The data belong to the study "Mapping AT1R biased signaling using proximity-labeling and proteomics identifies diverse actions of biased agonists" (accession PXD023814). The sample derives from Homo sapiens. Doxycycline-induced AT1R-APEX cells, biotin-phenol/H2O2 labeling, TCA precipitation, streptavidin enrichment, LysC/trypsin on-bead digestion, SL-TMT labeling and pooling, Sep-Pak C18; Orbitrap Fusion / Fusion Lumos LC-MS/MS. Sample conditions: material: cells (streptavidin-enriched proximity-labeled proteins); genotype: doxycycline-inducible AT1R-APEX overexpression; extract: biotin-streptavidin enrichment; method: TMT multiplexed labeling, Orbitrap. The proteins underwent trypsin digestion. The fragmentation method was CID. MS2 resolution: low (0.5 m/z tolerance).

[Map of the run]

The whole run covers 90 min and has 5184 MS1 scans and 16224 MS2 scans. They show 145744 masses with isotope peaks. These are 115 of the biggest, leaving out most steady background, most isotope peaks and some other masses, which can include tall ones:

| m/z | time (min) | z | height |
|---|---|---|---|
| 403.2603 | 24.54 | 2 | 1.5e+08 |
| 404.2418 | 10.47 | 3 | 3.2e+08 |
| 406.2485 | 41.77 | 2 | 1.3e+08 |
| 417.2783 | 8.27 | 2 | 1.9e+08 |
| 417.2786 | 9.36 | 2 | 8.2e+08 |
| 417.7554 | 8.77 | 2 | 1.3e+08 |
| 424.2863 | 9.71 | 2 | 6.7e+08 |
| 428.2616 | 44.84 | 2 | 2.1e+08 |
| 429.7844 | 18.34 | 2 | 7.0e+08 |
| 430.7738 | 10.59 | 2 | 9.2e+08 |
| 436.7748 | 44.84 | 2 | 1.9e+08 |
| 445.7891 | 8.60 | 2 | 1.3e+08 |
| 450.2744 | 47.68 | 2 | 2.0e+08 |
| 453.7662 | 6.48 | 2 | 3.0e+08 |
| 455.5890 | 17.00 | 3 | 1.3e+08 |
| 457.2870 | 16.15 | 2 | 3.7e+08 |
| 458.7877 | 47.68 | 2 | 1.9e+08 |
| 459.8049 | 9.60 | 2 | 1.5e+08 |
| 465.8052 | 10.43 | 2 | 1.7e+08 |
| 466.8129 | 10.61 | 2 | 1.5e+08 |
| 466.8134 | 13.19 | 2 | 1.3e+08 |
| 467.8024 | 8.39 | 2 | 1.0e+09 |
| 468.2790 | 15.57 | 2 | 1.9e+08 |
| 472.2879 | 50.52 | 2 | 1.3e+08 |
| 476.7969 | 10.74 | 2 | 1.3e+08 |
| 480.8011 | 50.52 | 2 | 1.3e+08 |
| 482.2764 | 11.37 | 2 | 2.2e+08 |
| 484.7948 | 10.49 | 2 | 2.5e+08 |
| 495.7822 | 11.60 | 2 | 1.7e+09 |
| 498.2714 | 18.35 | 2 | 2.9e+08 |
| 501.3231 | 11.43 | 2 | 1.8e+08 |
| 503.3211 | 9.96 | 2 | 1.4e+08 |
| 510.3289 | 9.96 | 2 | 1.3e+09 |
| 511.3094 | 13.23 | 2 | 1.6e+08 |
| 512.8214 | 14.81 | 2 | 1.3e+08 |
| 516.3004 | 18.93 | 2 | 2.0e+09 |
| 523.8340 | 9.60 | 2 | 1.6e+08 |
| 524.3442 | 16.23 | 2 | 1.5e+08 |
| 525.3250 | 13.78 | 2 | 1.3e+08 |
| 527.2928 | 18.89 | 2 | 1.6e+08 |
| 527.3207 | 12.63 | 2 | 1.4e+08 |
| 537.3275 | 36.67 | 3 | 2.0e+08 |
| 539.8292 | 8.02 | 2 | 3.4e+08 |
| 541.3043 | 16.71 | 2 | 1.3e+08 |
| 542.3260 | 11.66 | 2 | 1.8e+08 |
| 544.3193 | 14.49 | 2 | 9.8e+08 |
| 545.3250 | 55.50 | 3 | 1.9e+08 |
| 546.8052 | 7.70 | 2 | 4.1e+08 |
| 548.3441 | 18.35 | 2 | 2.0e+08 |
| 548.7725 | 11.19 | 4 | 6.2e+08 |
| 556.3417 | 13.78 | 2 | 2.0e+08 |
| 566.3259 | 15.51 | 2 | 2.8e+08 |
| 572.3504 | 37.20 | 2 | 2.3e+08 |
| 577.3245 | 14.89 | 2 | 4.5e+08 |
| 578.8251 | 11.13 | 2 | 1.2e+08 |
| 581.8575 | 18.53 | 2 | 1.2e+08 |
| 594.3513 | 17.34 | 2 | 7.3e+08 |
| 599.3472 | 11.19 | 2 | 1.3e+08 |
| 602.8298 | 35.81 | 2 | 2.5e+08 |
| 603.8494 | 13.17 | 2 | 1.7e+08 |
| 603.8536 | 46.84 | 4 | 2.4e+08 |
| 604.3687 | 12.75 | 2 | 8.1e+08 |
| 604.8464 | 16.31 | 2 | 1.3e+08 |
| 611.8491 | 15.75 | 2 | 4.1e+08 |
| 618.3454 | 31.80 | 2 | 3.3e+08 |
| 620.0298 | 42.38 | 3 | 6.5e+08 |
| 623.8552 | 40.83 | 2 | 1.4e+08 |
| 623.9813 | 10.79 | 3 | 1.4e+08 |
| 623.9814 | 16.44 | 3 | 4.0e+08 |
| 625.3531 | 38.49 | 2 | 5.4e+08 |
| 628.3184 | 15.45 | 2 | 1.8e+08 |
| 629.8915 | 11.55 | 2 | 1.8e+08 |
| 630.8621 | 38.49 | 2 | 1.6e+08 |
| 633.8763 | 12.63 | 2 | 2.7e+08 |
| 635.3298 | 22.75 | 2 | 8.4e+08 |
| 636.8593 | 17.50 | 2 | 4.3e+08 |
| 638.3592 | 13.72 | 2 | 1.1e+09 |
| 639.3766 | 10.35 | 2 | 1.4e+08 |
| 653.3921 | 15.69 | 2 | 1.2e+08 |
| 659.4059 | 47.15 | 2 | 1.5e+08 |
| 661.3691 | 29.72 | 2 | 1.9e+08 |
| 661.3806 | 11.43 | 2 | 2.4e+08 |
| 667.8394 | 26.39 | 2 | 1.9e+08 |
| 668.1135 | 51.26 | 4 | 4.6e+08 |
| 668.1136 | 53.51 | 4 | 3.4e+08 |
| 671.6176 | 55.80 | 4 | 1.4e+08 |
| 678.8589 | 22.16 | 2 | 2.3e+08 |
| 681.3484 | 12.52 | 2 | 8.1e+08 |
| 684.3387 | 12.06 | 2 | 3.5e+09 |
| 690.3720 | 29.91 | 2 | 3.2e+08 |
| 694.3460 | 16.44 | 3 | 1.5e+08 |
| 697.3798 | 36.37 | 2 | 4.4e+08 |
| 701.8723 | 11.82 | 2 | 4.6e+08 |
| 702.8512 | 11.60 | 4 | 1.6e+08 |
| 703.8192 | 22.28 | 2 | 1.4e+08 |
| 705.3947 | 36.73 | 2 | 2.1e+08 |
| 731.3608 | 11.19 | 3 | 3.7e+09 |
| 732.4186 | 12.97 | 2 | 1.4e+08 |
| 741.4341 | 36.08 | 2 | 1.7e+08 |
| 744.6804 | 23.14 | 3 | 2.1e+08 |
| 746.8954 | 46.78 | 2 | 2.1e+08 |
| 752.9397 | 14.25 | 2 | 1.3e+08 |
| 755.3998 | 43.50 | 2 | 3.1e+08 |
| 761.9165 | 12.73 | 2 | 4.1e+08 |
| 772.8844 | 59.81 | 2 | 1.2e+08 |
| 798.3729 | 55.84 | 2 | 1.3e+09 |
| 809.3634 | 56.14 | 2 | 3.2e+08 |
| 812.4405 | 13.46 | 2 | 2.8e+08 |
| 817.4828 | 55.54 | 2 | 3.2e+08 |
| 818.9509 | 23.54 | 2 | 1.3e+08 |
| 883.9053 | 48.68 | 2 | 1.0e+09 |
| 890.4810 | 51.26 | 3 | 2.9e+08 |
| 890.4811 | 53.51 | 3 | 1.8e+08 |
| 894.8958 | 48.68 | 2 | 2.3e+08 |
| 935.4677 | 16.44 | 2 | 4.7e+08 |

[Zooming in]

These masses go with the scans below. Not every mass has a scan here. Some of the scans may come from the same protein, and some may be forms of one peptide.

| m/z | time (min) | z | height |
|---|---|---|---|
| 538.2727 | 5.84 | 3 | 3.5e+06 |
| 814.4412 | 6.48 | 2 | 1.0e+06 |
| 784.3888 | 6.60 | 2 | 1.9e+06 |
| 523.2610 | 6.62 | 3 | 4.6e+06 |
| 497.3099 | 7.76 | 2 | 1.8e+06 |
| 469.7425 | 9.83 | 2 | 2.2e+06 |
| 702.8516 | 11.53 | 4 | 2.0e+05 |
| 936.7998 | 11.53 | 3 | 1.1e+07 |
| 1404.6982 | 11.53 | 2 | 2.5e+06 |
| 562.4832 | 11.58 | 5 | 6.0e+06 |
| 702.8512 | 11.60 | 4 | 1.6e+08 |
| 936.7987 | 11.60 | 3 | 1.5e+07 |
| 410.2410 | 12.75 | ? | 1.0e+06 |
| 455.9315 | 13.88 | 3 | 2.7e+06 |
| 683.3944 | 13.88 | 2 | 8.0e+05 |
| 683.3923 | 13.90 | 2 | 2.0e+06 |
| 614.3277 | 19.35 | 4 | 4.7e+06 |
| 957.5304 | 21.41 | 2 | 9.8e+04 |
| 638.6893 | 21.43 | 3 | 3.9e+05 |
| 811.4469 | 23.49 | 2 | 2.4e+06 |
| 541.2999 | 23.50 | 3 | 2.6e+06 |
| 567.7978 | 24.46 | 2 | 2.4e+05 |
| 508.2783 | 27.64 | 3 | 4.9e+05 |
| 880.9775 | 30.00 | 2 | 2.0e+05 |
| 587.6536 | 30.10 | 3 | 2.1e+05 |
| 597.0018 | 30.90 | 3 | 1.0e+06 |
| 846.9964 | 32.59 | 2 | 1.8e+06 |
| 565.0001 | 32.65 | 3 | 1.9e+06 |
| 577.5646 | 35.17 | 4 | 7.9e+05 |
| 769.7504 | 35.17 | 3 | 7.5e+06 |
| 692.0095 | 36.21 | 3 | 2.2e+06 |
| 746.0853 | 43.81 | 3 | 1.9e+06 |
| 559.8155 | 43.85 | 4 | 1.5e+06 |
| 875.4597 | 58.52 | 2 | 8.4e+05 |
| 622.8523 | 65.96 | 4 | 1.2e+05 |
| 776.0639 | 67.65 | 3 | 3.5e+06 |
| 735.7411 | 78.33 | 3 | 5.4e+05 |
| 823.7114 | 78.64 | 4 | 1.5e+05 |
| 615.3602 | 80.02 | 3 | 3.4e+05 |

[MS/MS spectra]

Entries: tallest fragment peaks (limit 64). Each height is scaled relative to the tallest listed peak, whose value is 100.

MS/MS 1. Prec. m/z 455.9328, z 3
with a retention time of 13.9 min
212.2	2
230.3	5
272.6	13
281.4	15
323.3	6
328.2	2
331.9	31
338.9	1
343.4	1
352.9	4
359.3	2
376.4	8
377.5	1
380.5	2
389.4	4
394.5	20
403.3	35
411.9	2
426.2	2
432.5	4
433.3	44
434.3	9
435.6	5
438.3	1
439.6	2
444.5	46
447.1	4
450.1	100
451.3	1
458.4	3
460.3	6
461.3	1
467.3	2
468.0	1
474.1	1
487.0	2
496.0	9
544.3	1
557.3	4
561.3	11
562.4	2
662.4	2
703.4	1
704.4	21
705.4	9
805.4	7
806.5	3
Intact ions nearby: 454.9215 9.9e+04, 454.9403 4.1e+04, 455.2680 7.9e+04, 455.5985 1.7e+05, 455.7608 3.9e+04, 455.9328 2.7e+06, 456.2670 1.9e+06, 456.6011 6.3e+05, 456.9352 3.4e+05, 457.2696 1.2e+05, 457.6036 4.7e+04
Labelled peaks: 450.1 (parent-H2O^3+), 433.3 (y2), 403.3 (b5^2+), 331.9 (y4^2+), 704.4 (b4), 394.5 (b5-H2O^2+), 281.4 (y3^2+), 561.3 (y3), 496.0 (b7^2+), 705.4 (b4 13C), 434.3 (y2 13C), 376.4 (y1), 805.4 (b5), 460.3 (b2), 352.9 (b4^2+), 557.3 (b3), 806.5 (b5 13C), 458.4 (b6-H2O^2+), 562.4 (y3 13C), 467.3 (b6^2+), 662.4 (y4), 461.3 (b2 13C), 377.5 (y1 13C)
Suggested sequence: (+229.16)-TEPFTQGK(+229.16)
How sure: 98%
Next best: none found
Protein: A-kinase anchor protein 12 (AKAP12, Q02952)

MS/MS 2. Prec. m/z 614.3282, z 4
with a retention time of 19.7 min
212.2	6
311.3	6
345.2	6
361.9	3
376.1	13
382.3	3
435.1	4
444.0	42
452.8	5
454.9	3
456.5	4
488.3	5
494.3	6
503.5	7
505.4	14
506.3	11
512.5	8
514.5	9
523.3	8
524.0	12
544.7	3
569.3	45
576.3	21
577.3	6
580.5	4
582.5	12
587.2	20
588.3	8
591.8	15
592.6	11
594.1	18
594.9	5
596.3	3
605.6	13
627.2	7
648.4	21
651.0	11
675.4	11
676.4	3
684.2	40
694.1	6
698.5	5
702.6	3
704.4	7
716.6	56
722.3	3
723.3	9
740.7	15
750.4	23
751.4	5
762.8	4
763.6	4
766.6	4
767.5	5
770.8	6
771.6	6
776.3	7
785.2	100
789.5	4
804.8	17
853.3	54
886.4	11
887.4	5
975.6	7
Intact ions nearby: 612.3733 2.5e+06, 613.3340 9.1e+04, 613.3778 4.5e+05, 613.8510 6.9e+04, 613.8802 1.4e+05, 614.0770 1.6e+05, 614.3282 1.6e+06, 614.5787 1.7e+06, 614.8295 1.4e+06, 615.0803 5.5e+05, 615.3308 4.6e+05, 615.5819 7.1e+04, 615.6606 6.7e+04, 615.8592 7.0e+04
Labelled peaks: none
Suggested sequence: unidentified

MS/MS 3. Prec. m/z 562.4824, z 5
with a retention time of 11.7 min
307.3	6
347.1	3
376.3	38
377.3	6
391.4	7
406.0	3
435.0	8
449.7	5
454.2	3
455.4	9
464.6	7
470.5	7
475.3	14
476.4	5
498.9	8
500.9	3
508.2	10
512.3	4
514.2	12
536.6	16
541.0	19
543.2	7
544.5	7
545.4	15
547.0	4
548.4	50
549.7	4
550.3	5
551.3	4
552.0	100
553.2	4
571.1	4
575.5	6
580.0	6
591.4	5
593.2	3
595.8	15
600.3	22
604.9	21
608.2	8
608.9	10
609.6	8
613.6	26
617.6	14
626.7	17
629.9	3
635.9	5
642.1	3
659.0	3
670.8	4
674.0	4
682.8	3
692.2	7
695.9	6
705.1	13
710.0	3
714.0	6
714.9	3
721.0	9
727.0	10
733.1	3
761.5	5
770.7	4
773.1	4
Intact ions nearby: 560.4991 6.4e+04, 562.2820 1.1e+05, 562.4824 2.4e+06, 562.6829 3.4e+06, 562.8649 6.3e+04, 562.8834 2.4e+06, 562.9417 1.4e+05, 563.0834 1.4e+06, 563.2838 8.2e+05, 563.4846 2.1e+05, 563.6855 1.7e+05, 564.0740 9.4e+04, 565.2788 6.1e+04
Labelled peaks: 376.3 (y1), 626.7 (y10^2+), 475.3 (y2), 705.1 (b14-H2O^2+), 377.3 (y1 13C), 476.4 (y2 13C), 512.3 (b3)
Suggested sequence: (+229.16)-APNTPASGANGDGSMSQTQSGSTVK(+229.16)
How sure: 90%
Next best: none found
Protein: Protease 1 (P15636, Achromobacter lyticus), a common contaminant

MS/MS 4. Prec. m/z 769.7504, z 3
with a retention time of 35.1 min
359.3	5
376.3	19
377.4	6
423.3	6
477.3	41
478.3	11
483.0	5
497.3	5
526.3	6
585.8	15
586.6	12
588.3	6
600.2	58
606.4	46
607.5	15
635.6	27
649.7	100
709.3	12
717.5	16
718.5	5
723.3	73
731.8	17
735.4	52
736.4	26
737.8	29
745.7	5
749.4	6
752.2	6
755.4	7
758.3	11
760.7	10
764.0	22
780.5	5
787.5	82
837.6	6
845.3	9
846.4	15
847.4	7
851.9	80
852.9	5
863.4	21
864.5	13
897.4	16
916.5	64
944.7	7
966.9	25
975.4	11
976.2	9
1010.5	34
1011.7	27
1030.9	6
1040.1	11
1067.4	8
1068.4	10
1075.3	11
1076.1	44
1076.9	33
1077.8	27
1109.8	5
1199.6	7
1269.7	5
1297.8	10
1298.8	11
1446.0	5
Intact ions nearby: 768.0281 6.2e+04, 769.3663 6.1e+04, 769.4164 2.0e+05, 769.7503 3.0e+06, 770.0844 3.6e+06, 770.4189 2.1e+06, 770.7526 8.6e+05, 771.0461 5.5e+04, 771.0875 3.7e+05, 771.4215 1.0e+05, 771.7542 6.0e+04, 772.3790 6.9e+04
Labelled peaks: 649.7 (b10^2+), 851.9 (b13^2+), 723.3 (b11^2+), 600.2 (b9^2+), 735.4 (y4), 606.4 (y3), 477.3 (y2), 1010.5 (y6), 736.4 (y4 13C), 764.0 (parent-H2O^3+), 863.4 (y5), 376.3 (y1), 897.4 (y14^2+), 607.5 (y3 13C), 846.4 (y5-NH3), 864.5 (y5 13C), 709.3 (b4), 975.4 (y15^2+), 478.3 (y2 13C), 1297.8 (b10), 755.4 (y11-H2O^2+), 847.4 (y5-NH3 13C), 526.3 (b8^2+), 588.3 (y3-H2O), 377.4 (y1 13C), 780.5 (b5), 483.0 (b7^2+), 497.3 (b2-H2O), 1109.8 (y7)
Suggested sequence: (+229.16)-ERPPAPSSFVFQEETK(+229.16)
How sure: 99%
Next best: none found
Protein: A-kinase anchor protein 12 (AKAP12, Q02952)

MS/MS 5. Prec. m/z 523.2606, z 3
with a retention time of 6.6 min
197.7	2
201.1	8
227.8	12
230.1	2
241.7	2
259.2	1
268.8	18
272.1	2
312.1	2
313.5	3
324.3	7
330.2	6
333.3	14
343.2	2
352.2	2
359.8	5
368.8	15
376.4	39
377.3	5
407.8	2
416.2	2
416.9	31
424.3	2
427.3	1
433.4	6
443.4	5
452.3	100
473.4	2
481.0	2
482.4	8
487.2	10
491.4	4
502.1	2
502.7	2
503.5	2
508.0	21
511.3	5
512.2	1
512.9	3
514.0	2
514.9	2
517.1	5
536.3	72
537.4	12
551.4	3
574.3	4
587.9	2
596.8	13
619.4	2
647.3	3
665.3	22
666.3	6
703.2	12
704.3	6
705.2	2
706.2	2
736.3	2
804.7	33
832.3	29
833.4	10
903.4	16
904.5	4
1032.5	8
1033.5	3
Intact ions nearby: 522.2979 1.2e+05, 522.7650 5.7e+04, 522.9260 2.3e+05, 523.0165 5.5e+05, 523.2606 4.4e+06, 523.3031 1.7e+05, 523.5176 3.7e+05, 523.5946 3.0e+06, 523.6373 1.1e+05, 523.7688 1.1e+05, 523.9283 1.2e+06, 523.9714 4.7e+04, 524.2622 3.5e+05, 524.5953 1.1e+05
Labelled peaks: 452.3 (b7^2+), 536.3 (y2), 376.4 (y1), 416.9 (b6^2+), 832.3 (b6), 665.3 (y3), 268.8 (y2^2+), 903.4 (b7), 368.8 (y4^2+), 333.3 (y3^2+), 596.8 (b9^2+), 537.4 (y2 13C), 703.2 (b5), 833.4 (b6 13C), 1032.5 (b8), 704.3 (b5 13C), 666.3 (y3 13C), 433.4 (y5^2+), 377.3 (y1 13C), 904.5 (b7 13C), 574.3 (b4), 1033.5 (b8 13C), 647.3 (y3-H2O), 736.3 (y4), 407.8 (b6-H2O^2+), 343.2 (b5-H2O^2+), 416.2 (b2)
Suggested sequence: (+229.16)-GEGTEEAEC(+57.02)K(+229.16)
How sure: 99%
Next best: none found
Protein: A-kinase anchor protein 12 (AKAP12, Q02952)

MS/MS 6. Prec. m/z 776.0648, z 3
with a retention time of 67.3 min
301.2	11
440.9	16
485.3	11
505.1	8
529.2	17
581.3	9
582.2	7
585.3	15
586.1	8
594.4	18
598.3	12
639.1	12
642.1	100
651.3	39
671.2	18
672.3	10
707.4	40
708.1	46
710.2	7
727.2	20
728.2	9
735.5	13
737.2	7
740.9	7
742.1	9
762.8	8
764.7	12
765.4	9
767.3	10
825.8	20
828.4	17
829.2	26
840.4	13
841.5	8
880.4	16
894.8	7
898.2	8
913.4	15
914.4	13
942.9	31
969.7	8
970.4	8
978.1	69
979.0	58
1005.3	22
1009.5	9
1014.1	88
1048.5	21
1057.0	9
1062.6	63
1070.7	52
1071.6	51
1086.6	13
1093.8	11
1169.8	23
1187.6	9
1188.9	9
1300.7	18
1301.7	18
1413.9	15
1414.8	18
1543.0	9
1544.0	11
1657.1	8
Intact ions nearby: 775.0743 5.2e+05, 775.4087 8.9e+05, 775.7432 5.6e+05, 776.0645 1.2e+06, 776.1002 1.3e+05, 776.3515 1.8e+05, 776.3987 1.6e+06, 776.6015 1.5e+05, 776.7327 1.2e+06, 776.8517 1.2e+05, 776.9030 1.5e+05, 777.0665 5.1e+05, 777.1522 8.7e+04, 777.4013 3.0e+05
Labelled peaks: 642.1 (b10-H2O^2+), 978.1 (b16^2+), 1070.7 (b18^2+), 707.4 (b11^2+), 651.3 (b10^2+), 942.9 (b15^2+), 1301.7 (b10 13C), 594.4 (b9^2+), 1300.7 (b10), 671.2 (y7), 828.4 (b13^2+), 1413.9 (b11), 913.4 (y9), 1086.6 (b8), 301.2 (y3 or b1), 767.3 (y8-NH3), 1009.5 (y10-NH3), 1187.6 (b9), 505.1 (y10-H2O^2+), 737.2 (b5)
Suggested sequence: (+229.16)-ATYATSDFTLLELNNAANPA
How sure: 90%
Next best: none found
Protein: Protease 1 (P15636, Achromobacter lyticus), a common contaminant

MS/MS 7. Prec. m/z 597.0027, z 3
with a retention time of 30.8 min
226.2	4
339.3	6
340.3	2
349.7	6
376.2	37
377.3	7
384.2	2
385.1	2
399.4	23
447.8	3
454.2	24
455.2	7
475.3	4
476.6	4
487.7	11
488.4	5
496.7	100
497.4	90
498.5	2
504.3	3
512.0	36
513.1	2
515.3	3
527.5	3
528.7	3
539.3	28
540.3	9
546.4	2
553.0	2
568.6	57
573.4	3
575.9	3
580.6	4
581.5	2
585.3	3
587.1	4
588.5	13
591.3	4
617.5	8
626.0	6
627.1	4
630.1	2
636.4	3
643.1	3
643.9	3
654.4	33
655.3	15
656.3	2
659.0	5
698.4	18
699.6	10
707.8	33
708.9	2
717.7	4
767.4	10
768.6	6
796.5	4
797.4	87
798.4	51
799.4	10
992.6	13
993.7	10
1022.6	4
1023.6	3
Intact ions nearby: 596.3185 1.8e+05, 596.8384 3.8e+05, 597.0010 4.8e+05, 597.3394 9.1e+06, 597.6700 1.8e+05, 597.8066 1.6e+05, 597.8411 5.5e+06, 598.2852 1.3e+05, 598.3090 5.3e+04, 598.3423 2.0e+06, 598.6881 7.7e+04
Labelled peaks: none
Suggested sequence: no confident match

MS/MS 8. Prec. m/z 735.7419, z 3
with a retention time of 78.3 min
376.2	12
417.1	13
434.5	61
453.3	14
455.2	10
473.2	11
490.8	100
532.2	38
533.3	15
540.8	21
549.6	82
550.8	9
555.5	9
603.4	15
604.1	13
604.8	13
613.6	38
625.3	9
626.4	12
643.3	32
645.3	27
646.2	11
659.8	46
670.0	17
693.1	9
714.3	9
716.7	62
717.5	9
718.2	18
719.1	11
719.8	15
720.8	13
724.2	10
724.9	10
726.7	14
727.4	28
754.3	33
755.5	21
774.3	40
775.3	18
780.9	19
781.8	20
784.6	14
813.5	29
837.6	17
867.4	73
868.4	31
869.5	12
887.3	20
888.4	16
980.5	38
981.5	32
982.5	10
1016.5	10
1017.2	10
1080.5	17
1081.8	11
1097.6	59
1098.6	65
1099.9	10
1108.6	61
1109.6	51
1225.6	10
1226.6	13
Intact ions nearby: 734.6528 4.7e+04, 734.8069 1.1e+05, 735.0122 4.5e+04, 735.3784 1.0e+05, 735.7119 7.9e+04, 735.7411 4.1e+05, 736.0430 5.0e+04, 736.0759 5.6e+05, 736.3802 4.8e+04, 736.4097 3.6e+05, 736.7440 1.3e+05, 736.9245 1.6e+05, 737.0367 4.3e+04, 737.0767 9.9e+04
Labelled peaks: 549.6 (y9^2+), 867.4 (b6), 716.7 (b11^2+), 1108.6 (b8), 1097.6 (y9), 1109.6 (b8 13C), 659.8 (b10^2+), 774.3 (y6), 532.2 (y4), 980.5 (b7), 613.6 (y10^2+), 754.3 (b5), 868.4 (b6 13C), 645.3 (y5), 755.5 (b5 13C), 780.9 (b12^2+), 775.3 (y6 13C), 837.6 (b13^2+), 1080.5 (y9-NH3 or a8), 670.0 (y11^2+), 533.3 (y4 13C), 603.4 (b9^2+), 726.7 (y12^2+), 417.1 (y3), 626.4 (b4), 646.2 (y5 13C), 1225.6 (y10), 1016.5 (b16^2+)
Suggested sequence: (+229.16)-PSPDQIIQPLLELDQNR
How sure: 99%
Next best: none found
Protein: ELKS/Rab6-interacting/CAST family member 1 (ERC1, Q8IUD2)

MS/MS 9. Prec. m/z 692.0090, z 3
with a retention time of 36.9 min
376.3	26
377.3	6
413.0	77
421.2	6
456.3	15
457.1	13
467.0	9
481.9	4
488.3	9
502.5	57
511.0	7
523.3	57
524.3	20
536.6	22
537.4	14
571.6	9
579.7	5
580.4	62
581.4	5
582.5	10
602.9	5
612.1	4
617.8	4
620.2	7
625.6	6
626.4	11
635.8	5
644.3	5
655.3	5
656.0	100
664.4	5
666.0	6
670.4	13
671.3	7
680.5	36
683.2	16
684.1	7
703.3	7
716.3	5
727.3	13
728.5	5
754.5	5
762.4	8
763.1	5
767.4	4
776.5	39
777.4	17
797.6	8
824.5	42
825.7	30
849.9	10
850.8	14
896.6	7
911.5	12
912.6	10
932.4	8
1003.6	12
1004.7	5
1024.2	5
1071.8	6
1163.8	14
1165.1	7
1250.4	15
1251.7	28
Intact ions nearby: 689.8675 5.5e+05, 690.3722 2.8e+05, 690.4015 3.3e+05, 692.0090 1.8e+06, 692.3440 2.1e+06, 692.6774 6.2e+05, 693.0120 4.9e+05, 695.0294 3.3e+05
Labelled peaks: 413.0 (y5^2+), 502.5 (b7^2+), 523.3 (y2), 824.5 (y5), 776.5 (b12^2+), 376.3 (y1), 536.6 (y7^2+), 524.3 (y2 13C), 1250.4 (b9), 456.3 (y6^2+), 670.4 (y3), 727.3 (y4), 911.5 (y6), 582.5 (b8^2+), 849.9 (b13^2+), 571.6 (y8^2+), 932.4 (b6), 671.3 (y3 13C), 625.6 (b9^2+), 377.3 (y1 13C), 635.8 (y9^2+), 728.5 (y4 13C), 644.3 (b4), 767.4 (b12-H2O^2+)
Suggested sequence: (+229.16)-VEDAC(+57.02)QAC(+57.02)SPGFFK(+229.16)
How sure: 99%
Next best: none found
Protein: Ephrin type-A receptor 2 (EPHA2, P29317)

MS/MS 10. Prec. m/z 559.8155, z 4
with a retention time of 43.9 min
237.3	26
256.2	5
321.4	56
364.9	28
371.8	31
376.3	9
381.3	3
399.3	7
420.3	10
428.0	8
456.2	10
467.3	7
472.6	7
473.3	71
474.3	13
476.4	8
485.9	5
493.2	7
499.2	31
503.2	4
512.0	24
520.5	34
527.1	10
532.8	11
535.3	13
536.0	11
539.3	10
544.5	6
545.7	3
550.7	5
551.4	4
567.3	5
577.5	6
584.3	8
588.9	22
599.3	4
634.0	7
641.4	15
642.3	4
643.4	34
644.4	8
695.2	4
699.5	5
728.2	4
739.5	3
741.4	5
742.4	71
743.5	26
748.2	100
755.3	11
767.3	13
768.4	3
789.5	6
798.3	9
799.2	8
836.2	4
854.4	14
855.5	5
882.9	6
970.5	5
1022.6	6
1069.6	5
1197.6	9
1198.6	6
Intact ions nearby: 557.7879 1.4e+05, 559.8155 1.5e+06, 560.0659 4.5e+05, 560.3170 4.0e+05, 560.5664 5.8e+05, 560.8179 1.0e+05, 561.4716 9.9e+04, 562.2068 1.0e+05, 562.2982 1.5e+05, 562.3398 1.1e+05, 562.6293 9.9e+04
Labelled peaks: 748.2 (y12^2+), 473.3 (y2), 742.4 (b5), 321.4 (y4^2+), 520.5 (y8^2+), 643.4 (b4), 371.8 (b5^2+), 364.9 (y5^2+), 237.3 (y2^2+), 743.5 (b5 13C), 641.4 (y4), 854.4 (y14^2+), 535.3 (b8^2+), 474.3 (y2 13C), 755.3 (b12^2+), 420.3 (b6^2+), 456.2 (y2-NH3), 376.3 (y1), 1197.6 (b9), 798.3 (b13^2+), 584.3 (y9^2+), 644.4 (b4 13C), 634.0 (y10^2+), 544.5 (y3), 1198.6 (b9 13C), 1022.6 (y8-NH3), 699.5 (y11^2+), 970.5 (b7), 1069.6 (b8), 642.3 (y4 13C), 599.3 (b9^2+)
Suggested sequence: (+229.16)-VEANVPMVQPDVSPAPK(+229.16)
How sure: 99%
Next best: none found
Protein: NHS-like protein 1 (NHSL1, Q5SYE7)

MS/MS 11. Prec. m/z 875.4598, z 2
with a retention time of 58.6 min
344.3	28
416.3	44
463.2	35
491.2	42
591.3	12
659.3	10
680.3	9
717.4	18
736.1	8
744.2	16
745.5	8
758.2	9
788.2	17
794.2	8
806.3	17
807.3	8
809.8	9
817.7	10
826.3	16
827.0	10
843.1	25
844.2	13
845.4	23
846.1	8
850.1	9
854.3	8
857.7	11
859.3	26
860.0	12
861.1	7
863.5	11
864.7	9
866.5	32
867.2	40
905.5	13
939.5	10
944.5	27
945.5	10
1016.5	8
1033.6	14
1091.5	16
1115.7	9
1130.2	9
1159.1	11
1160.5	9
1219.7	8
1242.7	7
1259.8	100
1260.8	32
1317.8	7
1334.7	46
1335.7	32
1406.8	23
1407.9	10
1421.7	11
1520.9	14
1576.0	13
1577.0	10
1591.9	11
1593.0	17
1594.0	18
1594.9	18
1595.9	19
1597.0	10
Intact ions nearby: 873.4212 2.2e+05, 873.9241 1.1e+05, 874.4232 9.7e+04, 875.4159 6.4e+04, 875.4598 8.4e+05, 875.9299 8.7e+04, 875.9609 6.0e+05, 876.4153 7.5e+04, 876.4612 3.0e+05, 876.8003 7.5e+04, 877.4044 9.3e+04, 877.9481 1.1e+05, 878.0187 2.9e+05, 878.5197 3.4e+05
Labelled peaks: 1259.8 (y10), 1334.7 (b9), 416.3 (y3), 491.2 (b2), 463.2 (a2), 866.5 (parent-H2O^2+), 1335.7 (b9 13C), 1260.8 (y10 13C), 344.3 (b1), 944.5 (b6), 1406.8 (y11), 845.4 (b5), 717.4 (b4), 806.3 (y6), 1091.5 (b7), 1033.6 (y8), 905.5 (y7), 945.5 (b6 13C), 659.3 (y5), 1407.9 (y11 13C), 1016.5 (y8-NH3), 807.3 (y6 13C), 1219.7 (b8), 1242.7 (y10-NH3), 1317.8 (b9-NH3)
Suggested sequence: (+229.16)-NFPEQVFQDLQR
How sure: 99%
Next best: none found
Protein: Microtubule-actin cross-linking factor 1, isoforms 6/7 (MACF1, O94854)

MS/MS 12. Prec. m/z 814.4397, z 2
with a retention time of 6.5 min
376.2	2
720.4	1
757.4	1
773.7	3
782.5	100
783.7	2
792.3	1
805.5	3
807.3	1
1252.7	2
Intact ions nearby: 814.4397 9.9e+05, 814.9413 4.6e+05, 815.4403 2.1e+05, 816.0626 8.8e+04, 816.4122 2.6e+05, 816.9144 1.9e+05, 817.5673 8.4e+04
Labelled peaks: 805.5 (parent-H2O^2+), 376.2 (y1), 1252.7 (b10), 720.4 (y5)
Suggested sequence: (+229.16)-M(+15.99)SQTQSGSTVK(+229.16)
How sure: 90%
Next best: none found
Protein: Protease 1 (P15636, Achromobacter lyticus), a common contaminant

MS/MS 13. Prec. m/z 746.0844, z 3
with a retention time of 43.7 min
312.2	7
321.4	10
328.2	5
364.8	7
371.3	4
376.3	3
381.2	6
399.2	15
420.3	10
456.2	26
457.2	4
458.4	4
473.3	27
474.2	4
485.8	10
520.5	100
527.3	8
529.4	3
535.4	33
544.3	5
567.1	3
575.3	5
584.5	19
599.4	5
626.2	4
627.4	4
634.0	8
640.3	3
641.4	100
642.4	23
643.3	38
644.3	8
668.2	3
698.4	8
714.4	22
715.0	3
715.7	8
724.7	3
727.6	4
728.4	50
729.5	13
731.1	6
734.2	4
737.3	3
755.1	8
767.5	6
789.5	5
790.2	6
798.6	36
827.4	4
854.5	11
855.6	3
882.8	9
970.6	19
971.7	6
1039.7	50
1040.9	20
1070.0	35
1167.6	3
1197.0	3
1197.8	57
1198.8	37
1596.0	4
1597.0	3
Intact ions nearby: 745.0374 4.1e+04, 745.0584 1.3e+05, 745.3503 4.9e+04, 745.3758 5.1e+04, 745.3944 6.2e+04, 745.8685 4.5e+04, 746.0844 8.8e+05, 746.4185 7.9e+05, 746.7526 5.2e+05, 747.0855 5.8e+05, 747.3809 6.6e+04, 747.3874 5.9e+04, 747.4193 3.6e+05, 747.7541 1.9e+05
The same neutral mass as scan 10, in a different charge state and at about the same time. The peaks in common include scan 10's y3, y4, y4^2+, y5^2+, y8^2+, y9^2+, y10^2+ and y14^2+.
Labelled peaks: 520.5 (y8^2+), 641.4 (y4), 1197.8 (b9), 1039.7 (y8), 728.4 (y5), 643.3 (b4), 1198.8 (b9 13C), 798.6 (b13^2+), 535.4 (b8^2+), 473.3 (y2), 456.2 (y2-NH3), 642.4 (y4 13C), 714.4 (a5), 1040.9 (y8 13C), 970.6 (b7), 584.5 (y9^2+), 729.5 (y5 13C), 854.5 (y14^2+), 420.3 (b6^2+), 321.4 (y4^2+), 485.8 (b7^2+), 882.8 (b15^2+), 644.3 (b4 13C), 755.1 (b12^2+), 527.3 (y3-NH3), 634.0 (y10^2+), 364.8 (y5^2+), 971.7 (b7 13C), 544.3 (y3), 599.4 (b9^2+), 575.3 (y9-H2O^2+), 457.2 (y2-NH3 13C), 1596.0 (b13), 474.2 (y2 13C), 827.4 (y6), 1597.0 (b13 13C), 376.3 (y1), 1167.6 (y9), 529.4 (b3)
Suggested sequence: (+229.16)-VEANVPMVQPDVSPAPK(+229.16)
How sure: 99%
Next best: none found
Protein: NHS-like protein 1 (NHSL1, Q5SYE7)

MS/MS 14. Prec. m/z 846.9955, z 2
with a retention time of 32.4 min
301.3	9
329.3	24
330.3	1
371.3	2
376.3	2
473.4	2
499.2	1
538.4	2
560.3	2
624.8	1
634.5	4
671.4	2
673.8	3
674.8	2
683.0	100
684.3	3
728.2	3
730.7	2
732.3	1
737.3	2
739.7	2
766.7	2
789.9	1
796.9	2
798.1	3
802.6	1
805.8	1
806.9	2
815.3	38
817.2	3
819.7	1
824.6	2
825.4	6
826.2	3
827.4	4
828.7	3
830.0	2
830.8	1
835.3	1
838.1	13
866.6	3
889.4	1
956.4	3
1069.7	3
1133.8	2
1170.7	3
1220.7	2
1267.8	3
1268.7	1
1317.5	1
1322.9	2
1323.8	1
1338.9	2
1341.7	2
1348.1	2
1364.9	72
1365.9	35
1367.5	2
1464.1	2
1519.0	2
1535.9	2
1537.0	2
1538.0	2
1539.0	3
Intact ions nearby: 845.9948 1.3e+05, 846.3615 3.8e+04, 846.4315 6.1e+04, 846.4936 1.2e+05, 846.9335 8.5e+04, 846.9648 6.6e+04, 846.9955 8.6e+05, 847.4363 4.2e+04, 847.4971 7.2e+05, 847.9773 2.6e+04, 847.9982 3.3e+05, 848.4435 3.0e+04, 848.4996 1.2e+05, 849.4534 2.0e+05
Labelled peaks: 683.0 (y12^2+), 1364.9 (y12), 1365.9 (y12 13C), 329.3 (b1), 838.1 (parent-H2O^2+), 301.3 (a1), 827.4 (y7), 634.5 (y11^2+), 1267.8 (y11), 1069.7 (y9), 866.6 (b6), 1170.7 (y10), 956.4 (y8), 1322.9 (b10), 1268.7 (y11 13C), 1323.8 (b10 13C)
Suggested sequence: (+229.16)-VPPTLEVTQQPVR
How sure: 99%
Next best: none found
Protein: Tyrosine-protein phosphatase non-receptor type substrate 1 (SIRPA, P78324) (or a close relative)

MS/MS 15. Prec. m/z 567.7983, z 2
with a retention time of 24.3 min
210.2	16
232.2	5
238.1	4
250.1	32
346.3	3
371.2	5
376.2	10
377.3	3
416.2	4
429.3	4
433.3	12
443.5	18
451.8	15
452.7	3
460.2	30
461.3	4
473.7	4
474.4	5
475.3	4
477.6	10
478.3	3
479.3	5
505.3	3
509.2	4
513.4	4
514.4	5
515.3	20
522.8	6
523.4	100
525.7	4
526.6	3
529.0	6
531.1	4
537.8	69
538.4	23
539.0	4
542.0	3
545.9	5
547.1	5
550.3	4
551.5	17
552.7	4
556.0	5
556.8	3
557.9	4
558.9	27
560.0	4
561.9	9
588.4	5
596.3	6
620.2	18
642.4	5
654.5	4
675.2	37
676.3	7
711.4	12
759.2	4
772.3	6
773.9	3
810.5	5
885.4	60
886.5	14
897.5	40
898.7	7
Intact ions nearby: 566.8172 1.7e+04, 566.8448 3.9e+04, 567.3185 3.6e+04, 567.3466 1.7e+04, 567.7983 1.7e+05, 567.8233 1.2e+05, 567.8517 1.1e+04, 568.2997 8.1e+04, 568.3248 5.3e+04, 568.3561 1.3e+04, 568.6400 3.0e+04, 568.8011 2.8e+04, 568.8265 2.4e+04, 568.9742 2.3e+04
Labelled peaks: 885.4 (b6), 675.2 (b4), 250.1 (y2), 460.2 (y4), 558.9 (parent-H2O^2+), 515.3 (b3), 620.2 (y5), 886.5 (b6 13C), 676.3 (b4 13C), 772.3 (b5), 461.3 (y4 13C), 416.2 (b2)
Suggested sequence: (+229.16)-SVVC(+57.02)PIC(+57.02)A
How sure: 95%
Next best: none found
Protein: E3 ubiquitin-protein ligase RNF114 (RNF114, Q9Y508)

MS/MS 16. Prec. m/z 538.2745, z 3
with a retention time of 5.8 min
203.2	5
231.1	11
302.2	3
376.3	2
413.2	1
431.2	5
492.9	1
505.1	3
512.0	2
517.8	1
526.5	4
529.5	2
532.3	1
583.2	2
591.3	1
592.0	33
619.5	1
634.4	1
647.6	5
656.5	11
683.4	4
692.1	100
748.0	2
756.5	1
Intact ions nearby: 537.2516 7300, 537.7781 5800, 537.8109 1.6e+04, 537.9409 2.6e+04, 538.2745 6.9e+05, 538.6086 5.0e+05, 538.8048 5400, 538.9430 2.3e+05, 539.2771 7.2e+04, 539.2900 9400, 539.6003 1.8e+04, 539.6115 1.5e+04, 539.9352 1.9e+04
Labelled peaks: 692.1 (y10^2+), 592.0 (y8^2+), 656.5 (y9^2+), 231.1 (b2), 203.2 (a2), 647.6 (y9-H2O^2+), 431.2 (b4), 302.2 (b3), 376.3 (y1), 634.4 (y3)
Suggested sequence: TEAEPTHVNEEK(+229.16)
How sure: 99%
Next best: none found
Protein: A-kinase anchor protein 12 (AKAP12, Q02952)

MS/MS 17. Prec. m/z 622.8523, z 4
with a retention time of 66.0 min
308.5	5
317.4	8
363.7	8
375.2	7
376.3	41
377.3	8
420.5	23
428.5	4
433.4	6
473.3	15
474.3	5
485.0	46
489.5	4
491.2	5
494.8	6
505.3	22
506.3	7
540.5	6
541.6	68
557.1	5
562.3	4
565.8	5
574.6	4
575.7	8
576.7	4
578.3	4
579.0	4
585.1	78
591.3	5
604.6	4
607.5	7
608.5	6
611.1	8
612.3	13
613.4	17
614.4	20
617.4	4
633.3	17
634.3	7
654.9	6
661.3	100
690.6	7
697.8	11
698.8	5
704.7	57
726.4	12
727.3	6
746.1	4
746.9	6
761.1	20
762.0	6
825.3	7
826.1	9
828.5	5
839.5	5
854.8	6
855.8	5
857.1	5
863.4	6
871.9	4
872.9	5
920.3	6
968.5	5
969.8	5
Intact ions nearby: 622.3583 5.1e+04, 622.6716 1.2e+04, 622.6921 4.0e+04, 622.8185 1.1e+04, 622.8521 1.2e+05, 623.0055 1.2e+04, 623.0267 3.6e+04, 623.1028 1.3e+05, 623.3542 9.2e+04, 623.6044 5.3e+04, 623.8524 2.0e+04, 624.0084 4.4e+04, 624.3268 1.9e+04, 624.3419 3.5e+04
Labelled peaks: 661.3 (y10^2+), 585.1 (b9^2+), 541.6 (b8^2+), 704.7 (y11^2+), 485.0 (b7^2+), 376.3 (y1), 420.5 (b6^2+), 505.3 (y2), 761.1 (y12^2+), 613.4 (b4), 633.3 (y3), 612.3 (y9^2+), 726.4 (b5 or b12^2+), 317.4 (y3^2+), 377.3 (y1 13C), 506.3 (y2 13C), 634.3 (y3 13C), 968.5 (b7), 839.5 (b6)
Suggested sequence: (+229.16)-TGPQLLELSPGEGFSIQEK(+229.16)
How sure: 90%
Next best: none found
Protein: Dystonin (DST, Q03001)

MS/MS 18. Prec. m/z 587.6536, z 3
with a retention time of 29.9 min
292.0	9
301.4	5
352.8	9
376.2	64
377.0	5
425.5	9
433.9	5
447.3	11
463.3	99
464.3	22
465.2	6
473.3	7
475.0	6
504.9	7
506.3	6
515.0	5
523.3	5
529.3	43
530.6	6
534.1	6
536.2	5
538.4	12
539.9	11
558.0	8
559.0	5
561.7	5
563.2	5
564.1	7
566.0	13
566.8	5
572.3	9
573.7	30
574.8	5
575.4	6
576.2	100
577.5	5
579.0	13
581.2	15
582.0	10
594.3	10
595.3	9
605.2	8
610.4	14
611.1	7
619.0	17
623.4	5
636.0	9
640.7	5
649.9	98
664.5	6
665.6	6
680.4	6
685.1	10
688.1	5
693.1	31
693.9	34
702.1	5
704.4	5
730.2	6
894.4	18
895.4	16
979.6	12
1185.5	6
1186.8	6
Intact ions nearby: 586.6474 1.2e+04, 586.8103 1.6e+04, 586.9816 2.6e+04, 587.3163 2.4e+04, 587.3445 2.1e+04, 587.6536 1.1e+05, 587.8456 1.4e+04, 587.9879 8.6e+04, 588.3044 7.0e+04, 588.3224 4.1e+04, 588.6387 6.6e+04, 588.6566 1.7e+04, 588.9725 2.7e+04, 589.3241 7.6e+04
Labelled peaks: 576.2 (y3), 463.3 (y2), 649.9 (b9^2+), 376.2 (y1), 529.3 (b7^2+), 693.1 (b10^2+), 894.4 (b6), 582.0 (parent-H2O^3+), 685.1 (y10^2+), 352.8 (y4^2+), 1185.5 (b8), 377.0 (y1 13C), 563.2 (b3), 704.4 (y4)
Suggested sequence: (+229.16)-YAVTDDYQLSK(+229.16)
How sure: 99%
Next best: none found
Protein: MAP kinase-activated protein kinase 3 (MAPKAPK3, Q16644)

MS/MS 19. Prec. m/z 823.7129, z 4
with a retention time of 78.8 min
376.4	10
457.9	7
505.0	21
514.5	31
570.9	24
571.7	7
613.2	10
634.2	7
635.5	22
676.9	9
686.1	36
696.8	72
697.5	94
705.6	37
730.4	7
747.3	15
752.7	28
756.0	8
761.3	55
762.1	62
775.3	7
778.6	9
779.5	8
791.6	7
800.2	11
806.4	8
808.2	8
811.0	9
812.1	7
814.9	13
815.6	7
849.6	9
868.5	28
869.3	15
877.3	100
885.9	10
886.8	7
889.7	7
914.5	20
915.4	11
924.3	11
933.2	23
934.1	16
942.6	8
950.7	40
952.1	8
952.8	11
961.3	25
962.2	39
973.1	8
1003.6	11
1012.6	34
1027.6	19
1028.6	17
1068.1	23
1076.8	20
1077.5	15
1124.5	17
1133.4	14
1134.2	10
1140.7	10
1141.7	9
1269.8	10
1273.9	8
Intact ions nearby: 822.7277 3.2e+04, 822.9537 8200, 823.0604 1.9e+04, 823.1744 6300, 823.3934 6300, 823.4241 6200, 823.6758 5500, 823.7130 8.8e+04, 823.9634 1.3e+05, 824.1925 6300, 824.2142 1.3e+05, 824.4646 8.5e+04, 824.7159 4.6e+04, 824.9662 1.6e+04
Labelled peaks: 696.8 (y11^2+), 761.3 (y12^2+), 950.7 (b16^2+), 686.1 (b11^2+), 514.5 (b8^2+), 868.5 (y14^2+), 961.3 (y16^2+), 933.2 (y15^2+), 1076.8 (y18^2+), 914.5 (b7), 1027.6 (b8), 747.3 (y4), 1133.4 (y19^2+), 915.4 (b7 13C), 1269.8 (b10), 1140.7 (b9), 376.4 (y1), 885.9 (b15^2+), 756.0 (y19^3+), 942.6 (y6-NH3), 730.4 (y4-NH3), 457.9 (b7^2+), 634.2 (y3)
Suggested sequence: (+229.16)-VLGETANILETGETLEPAGAHLVLEEK(+229.16)
How sure: 90%
Next best: none found
Protein: A-kinase anchor protein 12 (AKAP12, Q02952)

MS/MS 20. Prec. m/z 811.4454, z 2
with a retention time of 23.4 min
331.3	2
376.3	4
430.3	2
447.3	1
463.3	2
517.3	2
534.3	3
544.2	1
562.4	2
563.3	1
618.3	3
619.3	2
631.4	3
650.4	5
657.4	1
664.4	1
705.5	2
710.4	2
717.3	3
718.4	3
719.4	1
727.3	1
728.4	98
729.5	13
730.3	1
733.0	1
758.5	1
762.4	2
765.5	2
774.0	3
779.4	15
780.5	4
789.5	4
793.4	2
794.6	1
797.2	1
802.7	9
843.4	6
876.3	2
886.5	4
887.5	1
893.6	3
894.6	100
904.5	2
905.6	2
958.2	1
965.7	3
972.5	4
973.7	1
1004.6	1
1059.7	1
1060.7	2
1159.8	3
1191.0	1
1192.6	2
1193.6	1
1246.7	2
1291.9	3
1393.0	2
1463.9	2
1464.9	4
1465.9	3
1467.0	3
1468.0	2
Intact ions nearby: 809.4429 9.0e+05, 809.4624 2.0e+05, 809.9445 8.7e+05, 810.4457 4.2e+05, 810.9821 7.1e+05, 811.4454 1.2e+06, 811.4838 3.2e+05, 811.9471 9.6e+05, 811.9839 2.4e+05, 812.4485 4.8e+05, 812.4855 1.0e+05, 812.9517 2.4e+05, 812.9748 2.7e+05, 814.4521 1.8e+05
Labelled peaks: 894.6 (b6), 728.4 (y5), 779.4 (b5), 729.5 (y5 13C), 802.7 (parent-H2O^2+), 843.4 (y6), 376.3 (y1), 780.5 (b5 13C), 534.3 (y3), 631.4 (y4), 710.4 (y5-H2O), 876.3 (b6-H2O), 447.3 (y2)
Suggested sequence: (+229.16)-TVSFDDPPSAK(+229.16)
How sure: 99%
Next best: none found
Protein: TATA-binding protein-associated factor 2N (TAF15, Q92804) (or a close relative)

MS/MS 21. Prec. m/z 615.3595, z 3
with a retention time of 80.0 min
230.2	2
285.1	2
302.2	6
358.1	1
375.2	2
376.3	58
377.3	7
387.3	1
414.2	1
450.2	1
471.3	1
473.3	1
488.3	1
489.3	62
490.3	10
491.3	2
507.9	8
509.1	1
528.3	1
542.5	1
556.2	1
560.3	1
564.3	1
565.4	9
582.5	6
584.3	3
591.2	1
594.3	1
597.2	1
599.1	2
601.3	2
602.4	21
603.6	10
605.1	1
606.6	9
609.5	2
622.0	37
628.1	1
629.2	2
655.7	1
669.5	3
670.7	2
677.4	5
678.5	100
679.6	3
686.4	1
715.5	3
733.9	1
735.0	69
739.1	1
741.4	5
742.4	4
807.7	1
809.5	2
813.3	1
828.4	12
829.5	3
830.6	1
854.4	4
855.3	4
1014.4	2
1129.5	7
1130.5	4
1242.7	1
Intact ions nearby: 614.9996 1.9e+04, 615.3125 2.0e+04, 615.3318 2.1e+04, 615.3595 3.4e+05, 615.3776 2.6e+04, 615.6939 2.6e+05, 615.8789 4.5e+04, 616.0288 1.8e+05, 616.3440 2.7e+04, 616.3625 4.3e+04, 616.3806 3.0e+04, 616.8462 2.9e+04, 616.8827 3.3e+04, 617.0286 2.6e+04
Labelled peaks: 678.5 (b10^2+), 735.0 (b11^2+), 489.3 (y2), 376.3 (y1), 622.0 (b9^2+), 602.4 (y3), 828.4 (b6), 603.6 (y3 13C), 490.3 (y2 13C), 565.4 (y7^2+ or b8^2+), 507.9 (b7^2+), 377.3 (y1 13C), 1129.5 (b8), 1130.5 (b8 13C), 829.5 (b6 13C), 669.5 (b10-H2O^2+), 1014.4 (b7)
Suggested sequence: (+229.16)-PSDEGLWDILIK(+229.16)
How sure: 99%
Next best: none found
Protein: Protein sidekick-2 (SDK2, Q58EX2)

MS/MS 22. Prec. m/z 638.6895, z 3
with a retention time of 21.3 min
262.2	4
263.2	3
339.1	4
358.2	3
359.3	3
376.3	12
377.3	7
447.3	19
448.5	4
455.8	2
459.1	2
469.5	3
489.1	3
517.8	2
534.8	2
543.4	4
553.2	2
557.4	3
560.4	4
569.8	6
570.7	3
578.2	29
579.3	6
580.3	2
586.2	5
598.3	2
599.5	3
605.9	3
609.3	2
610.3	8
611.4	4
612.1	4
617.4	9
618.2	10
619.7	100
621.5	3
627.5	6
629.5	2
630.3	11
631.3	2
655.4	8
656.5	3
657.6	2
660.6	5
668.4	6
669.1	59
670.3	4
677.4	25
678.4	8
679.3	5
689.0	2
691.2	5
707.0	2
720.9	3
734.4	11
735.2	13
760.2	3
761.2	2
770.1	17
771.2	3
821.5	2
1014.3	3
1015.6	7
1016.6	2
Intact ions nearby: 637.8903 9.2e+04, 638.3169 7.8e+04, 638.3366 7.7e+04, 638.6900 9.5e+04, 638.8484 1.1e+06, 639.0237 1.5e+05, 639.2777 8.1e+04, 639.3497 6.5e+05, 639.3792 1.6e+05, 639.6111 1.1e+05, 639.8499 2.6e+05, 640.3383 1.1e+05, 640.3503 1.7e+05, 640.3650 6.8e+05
Labelled peaks: 619.7 (b10^2+), 669.1 (b11^2+), 578.2 (y3), 677.4 (y4), 447.3 (y2), 770.1 (b13^2+ or y13-H2O^2+), 376.3 (y1), 630.3 (y10^2+), 734.4 (b12^2+ or b5-H2O), 678.4 (y4 13C), 610.3 (b10-H2O^2+), 655.4 (b4), 569.8 (b9^2+), 579.3 (y3 13C), 448.5 (y2 13C), 560.4 (y3-H2O), 358.2 (b1), 656.5 (b4 13C), 455.8 (b7^2+)
Suggested sequence: (+229.16)-QPEAPGTNNVVMAK(+229.16)
How sure: 99%
Next best: none found
Protein: Rab proteins geranylgeranyltransferase component A 2 (CHML, P26374)

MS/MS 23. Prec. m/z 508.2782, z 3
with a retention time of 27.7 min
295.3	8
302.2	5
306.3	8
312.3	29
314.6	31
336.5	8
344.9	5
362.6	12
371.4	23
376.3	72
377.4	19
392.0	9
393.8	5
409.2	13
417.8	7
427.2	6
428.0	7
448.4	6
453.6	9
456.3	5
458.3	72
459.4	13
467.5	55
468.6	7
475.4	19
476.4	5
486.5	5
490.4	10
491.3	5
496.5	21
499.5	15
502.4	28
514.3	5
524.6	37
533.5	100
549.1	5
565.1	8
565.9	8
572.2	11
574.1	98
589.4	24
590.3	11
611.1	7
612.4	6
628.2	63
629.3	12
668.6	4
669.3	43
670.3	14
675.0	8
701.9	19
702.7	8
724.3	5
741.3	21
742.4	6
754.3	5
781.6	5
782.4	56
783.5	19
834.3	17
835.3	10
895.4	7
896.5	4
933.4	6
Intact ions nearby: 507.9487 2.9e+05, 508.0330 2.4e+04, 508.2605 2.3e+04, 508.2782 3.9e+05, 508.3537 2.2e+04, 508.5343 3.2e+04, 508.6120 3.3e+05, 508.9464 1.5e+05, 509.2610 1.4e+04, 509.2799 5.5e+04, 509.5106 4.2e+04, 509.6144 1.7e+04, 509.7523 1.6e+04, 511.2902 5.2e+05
Labelled peaks: 533.5 (y10^2+), 458.3 (b2), 628.2 (y5), 782.4 (b6), 669.3 (b5), 314.6 (y5^2+), 312.3 (y2), 502.4 (parent-H2O^3+), 371.4 (y6^2+), 496.5 (b8-H2O^2+), 741.3 (y6), 783.5 (b6 13C), 670.3 (b5 13C), 409.2 (y3-H2O), 459.4 (b2 13C), 629.3 (y5 13C), 392.0 (b6^2+), 675.0 (b11^2+), 895.4 (b7), 742.4 (y6 13C), 427.2 (y3), 448.4 (b7^2+), 456.3 (y8^2+), 514.3 (y4), 724.3 (y6-NH3), 896.5 (b7 13C)
Suggested sequence: (+229.16)-LDPGGLLNSDHR
How sure: 99%
Next best: none found
Protein: Microtubule-actin cross-linking factor 1, isoforms 6/7 (MACF1, O94854)

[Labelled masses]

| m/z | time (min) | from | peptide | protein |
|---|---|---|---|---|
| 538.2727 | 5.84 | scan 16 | TEAEPTHVNEEK(+229.16) | AKAP12 |
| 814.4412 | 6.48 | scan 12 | (+229.16)-M(+15.99)SQTQSGSTVK(+229.16) | Protease 1 (P15636) of Achromobacter lyticus, a contaminant |
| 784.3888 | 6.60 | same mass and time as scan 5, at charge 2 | (+229.16)-GEGTEEAEC(+57.02)K(+229.16) | AKAP12 |
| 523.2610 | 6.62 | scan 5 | (+229.16)-GEGTEEAEC(+57.02)K(+229.16) | AKAP12 |
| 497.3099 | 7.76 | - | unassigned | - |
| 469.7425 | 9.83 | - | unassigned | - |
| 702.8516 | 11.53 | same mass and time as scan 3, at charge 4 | (+229.16)-APNTPASGANGDGSMSQTQSGSTVK(+229.16) | Protease 1 (P15636) of Achromobacter lyticus, a contaminant |
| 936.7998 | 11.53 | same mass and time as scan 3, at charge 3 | (+229.16)-APNTPASGANGDGSMSQTQSGSTVK(+229.16) | Protease 1 (P15636) of Achromobacter lyticus, a contaminant |
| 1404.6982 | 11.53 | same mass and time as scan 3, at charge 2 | (+229.16)-APNTPASGANGDGSMSQTQSGSTVK(+229.16) | Protease 1 (P15636) of Achromobacter lyticus, a contaminant |
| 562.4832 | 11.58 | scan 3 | (+229.16)-APNTPASGANGDGSMSQTQSGSTVK(+229.16) | Protease 1 (P15636) of Achromobacter lyticus, a contaminant |
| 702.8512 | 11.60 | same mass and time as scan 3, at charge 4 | (+229.16)-APNTPASGANGDGSMSQTQSGSTVK(+229.16) | Protease 1 (P15636) of Achromobacter lyticus, a contaminant |
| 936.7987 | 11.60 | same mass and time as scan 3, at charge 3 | (+229.16)-APNTPASGANGDGSMSQTQSGSTVK(+229.16) | Protease 1 (P15636) of Achromobacter lyticus, a contaminant |
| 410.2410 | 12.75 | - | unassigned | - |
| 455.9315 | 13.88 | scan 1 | (+229.16)-TEPFTQGK(+229.16) | AKAP12 |
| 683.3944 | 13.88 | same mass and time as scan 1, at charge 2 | (+229.16)-TEPFTQGK(+229.16) | AKAP12 |
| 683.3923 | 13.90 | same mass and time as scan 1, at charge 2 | (+229.16)-TEPFTQGK(+229.16) | AKAP12 |
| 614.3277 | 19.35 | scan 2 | unassigned | - |
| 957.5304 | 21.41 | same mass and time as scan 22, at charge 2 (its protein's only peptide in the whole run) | (+229.16)-QPEAPGTNNVVMAK(+229.16) | CHML (rests on one peptide) |
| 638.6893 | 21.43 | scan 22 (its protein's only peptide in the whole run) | (+229.16)-QPEAPGTNNVVMAK(+229.16) | CHML (rests on one peptide) |
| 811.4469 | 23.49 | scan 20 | (+229.16)-TVSFDDPPSAK(+229.16) | TAF15 (or a close relative) |
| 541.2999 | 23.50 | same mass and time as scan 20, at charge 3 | (+229.16)-TVSFDDPPSAK(+229.16) | TAF15 (or a close relative) |
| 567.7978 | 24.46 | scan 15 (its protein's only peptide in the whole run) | (+229.16)-SVVC(+57.02)PIC(+57.02)A | RNF114 (rests on one peptide) |
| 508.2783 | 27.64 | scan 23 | (+229.16)-LDPGGLLNSDHR | MACF1 |
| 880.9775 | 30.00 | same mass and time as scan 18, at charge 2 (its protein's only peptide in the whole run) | (+229.16)-YAVTDDYQLSK(+229.16) | MAPKAPK3 (rests on one peptide) |
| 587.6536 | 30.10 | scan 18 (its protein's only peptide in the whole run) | (+229.16)-YAVTDDYQLSK(+229.16) | MAPKAPK3 (rests on one peptide) |
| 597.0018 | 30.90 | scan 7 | unassigned | - |
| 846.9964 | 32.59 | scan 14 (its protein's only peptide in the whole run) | (+229.16)-VPPTLEVTQQPVR | SIRPA (or a close relative) (rests on one peptide) |
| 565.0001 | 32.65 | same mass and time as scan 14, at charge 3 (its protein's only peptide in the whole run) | (+229.16)-VPPTLEVTQQPVR | SIRPA (or a close relative) (rests on one peptide) |
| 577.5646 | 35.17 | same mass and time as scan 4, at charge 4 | (+229.16)-ERPPAPSSFVFQEETK(+229.16) | AKAP12 |
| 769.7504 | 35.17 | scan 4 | (+229.16)-ERPPAPSSFVFQEETK(+229.16) | AKAP12 |
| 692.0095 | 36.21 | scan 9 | (+229.16)-VEDAC(+57.02)QAC(+57.02)SPGFFK(+229.16) | EPHA2 |
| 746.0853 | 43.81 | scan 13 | (+229.16)-VEANVPMVQPDVSPAPK(+229.16) | NHSL1 |
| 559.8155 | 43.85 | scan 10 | (+229.16)-VEANVPMVQPDVSPAPK(+229.16) | NHSL1 |
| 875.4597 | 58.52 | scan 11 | (+229.16)-NFPEQVFQDLQR | MACF1 |
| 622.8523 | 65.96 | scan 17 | (+229.16)-TGPQLLELSPGEGFSIQEK(+229.16) | DST |
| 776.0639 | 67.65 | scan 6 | (+229.16)-ATYATSDFTLLELNNAANPA | Protease 1 (P15636) of Achromobacter lyticus, a contaminant |
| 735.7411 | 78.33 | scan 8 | (+229.16)-PSPDQIIQPLLELDQNR | ERC1 |
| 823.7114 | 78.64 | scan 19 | (+229.16)-VLGETANILETGETLEPAGAHLVLEEK(+229.16) | AKAP12 |
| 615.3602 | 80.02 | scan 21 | (+229.16)-PSDEGLWDILIK(+229.16) | SDK2 |

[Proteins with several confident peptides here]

- Scans 1, 4, 5, 16 and 19: 5 peptides of A-kinase anchor protein 12 (AKAP12, Q02952). These scans cover residues 1103-1110, 1219-1234, 1306-1315, 1346-1357 and 1430-1456 of its 1782 residues.
- Scans 3, 6 and 12: 3 peptides of Protease 1 (P15636, Achromobacter lyticus), a common contaminant. These scans cover residues 287-331 of its 653 residues.
- Scans 11 and 23: 2 peptides of Microtubule-actin cross-linking factor 1, isoforms 6/7 (MACF1, O94854). These scans cover residues 598-609 and 742-753 of its 3515 residues.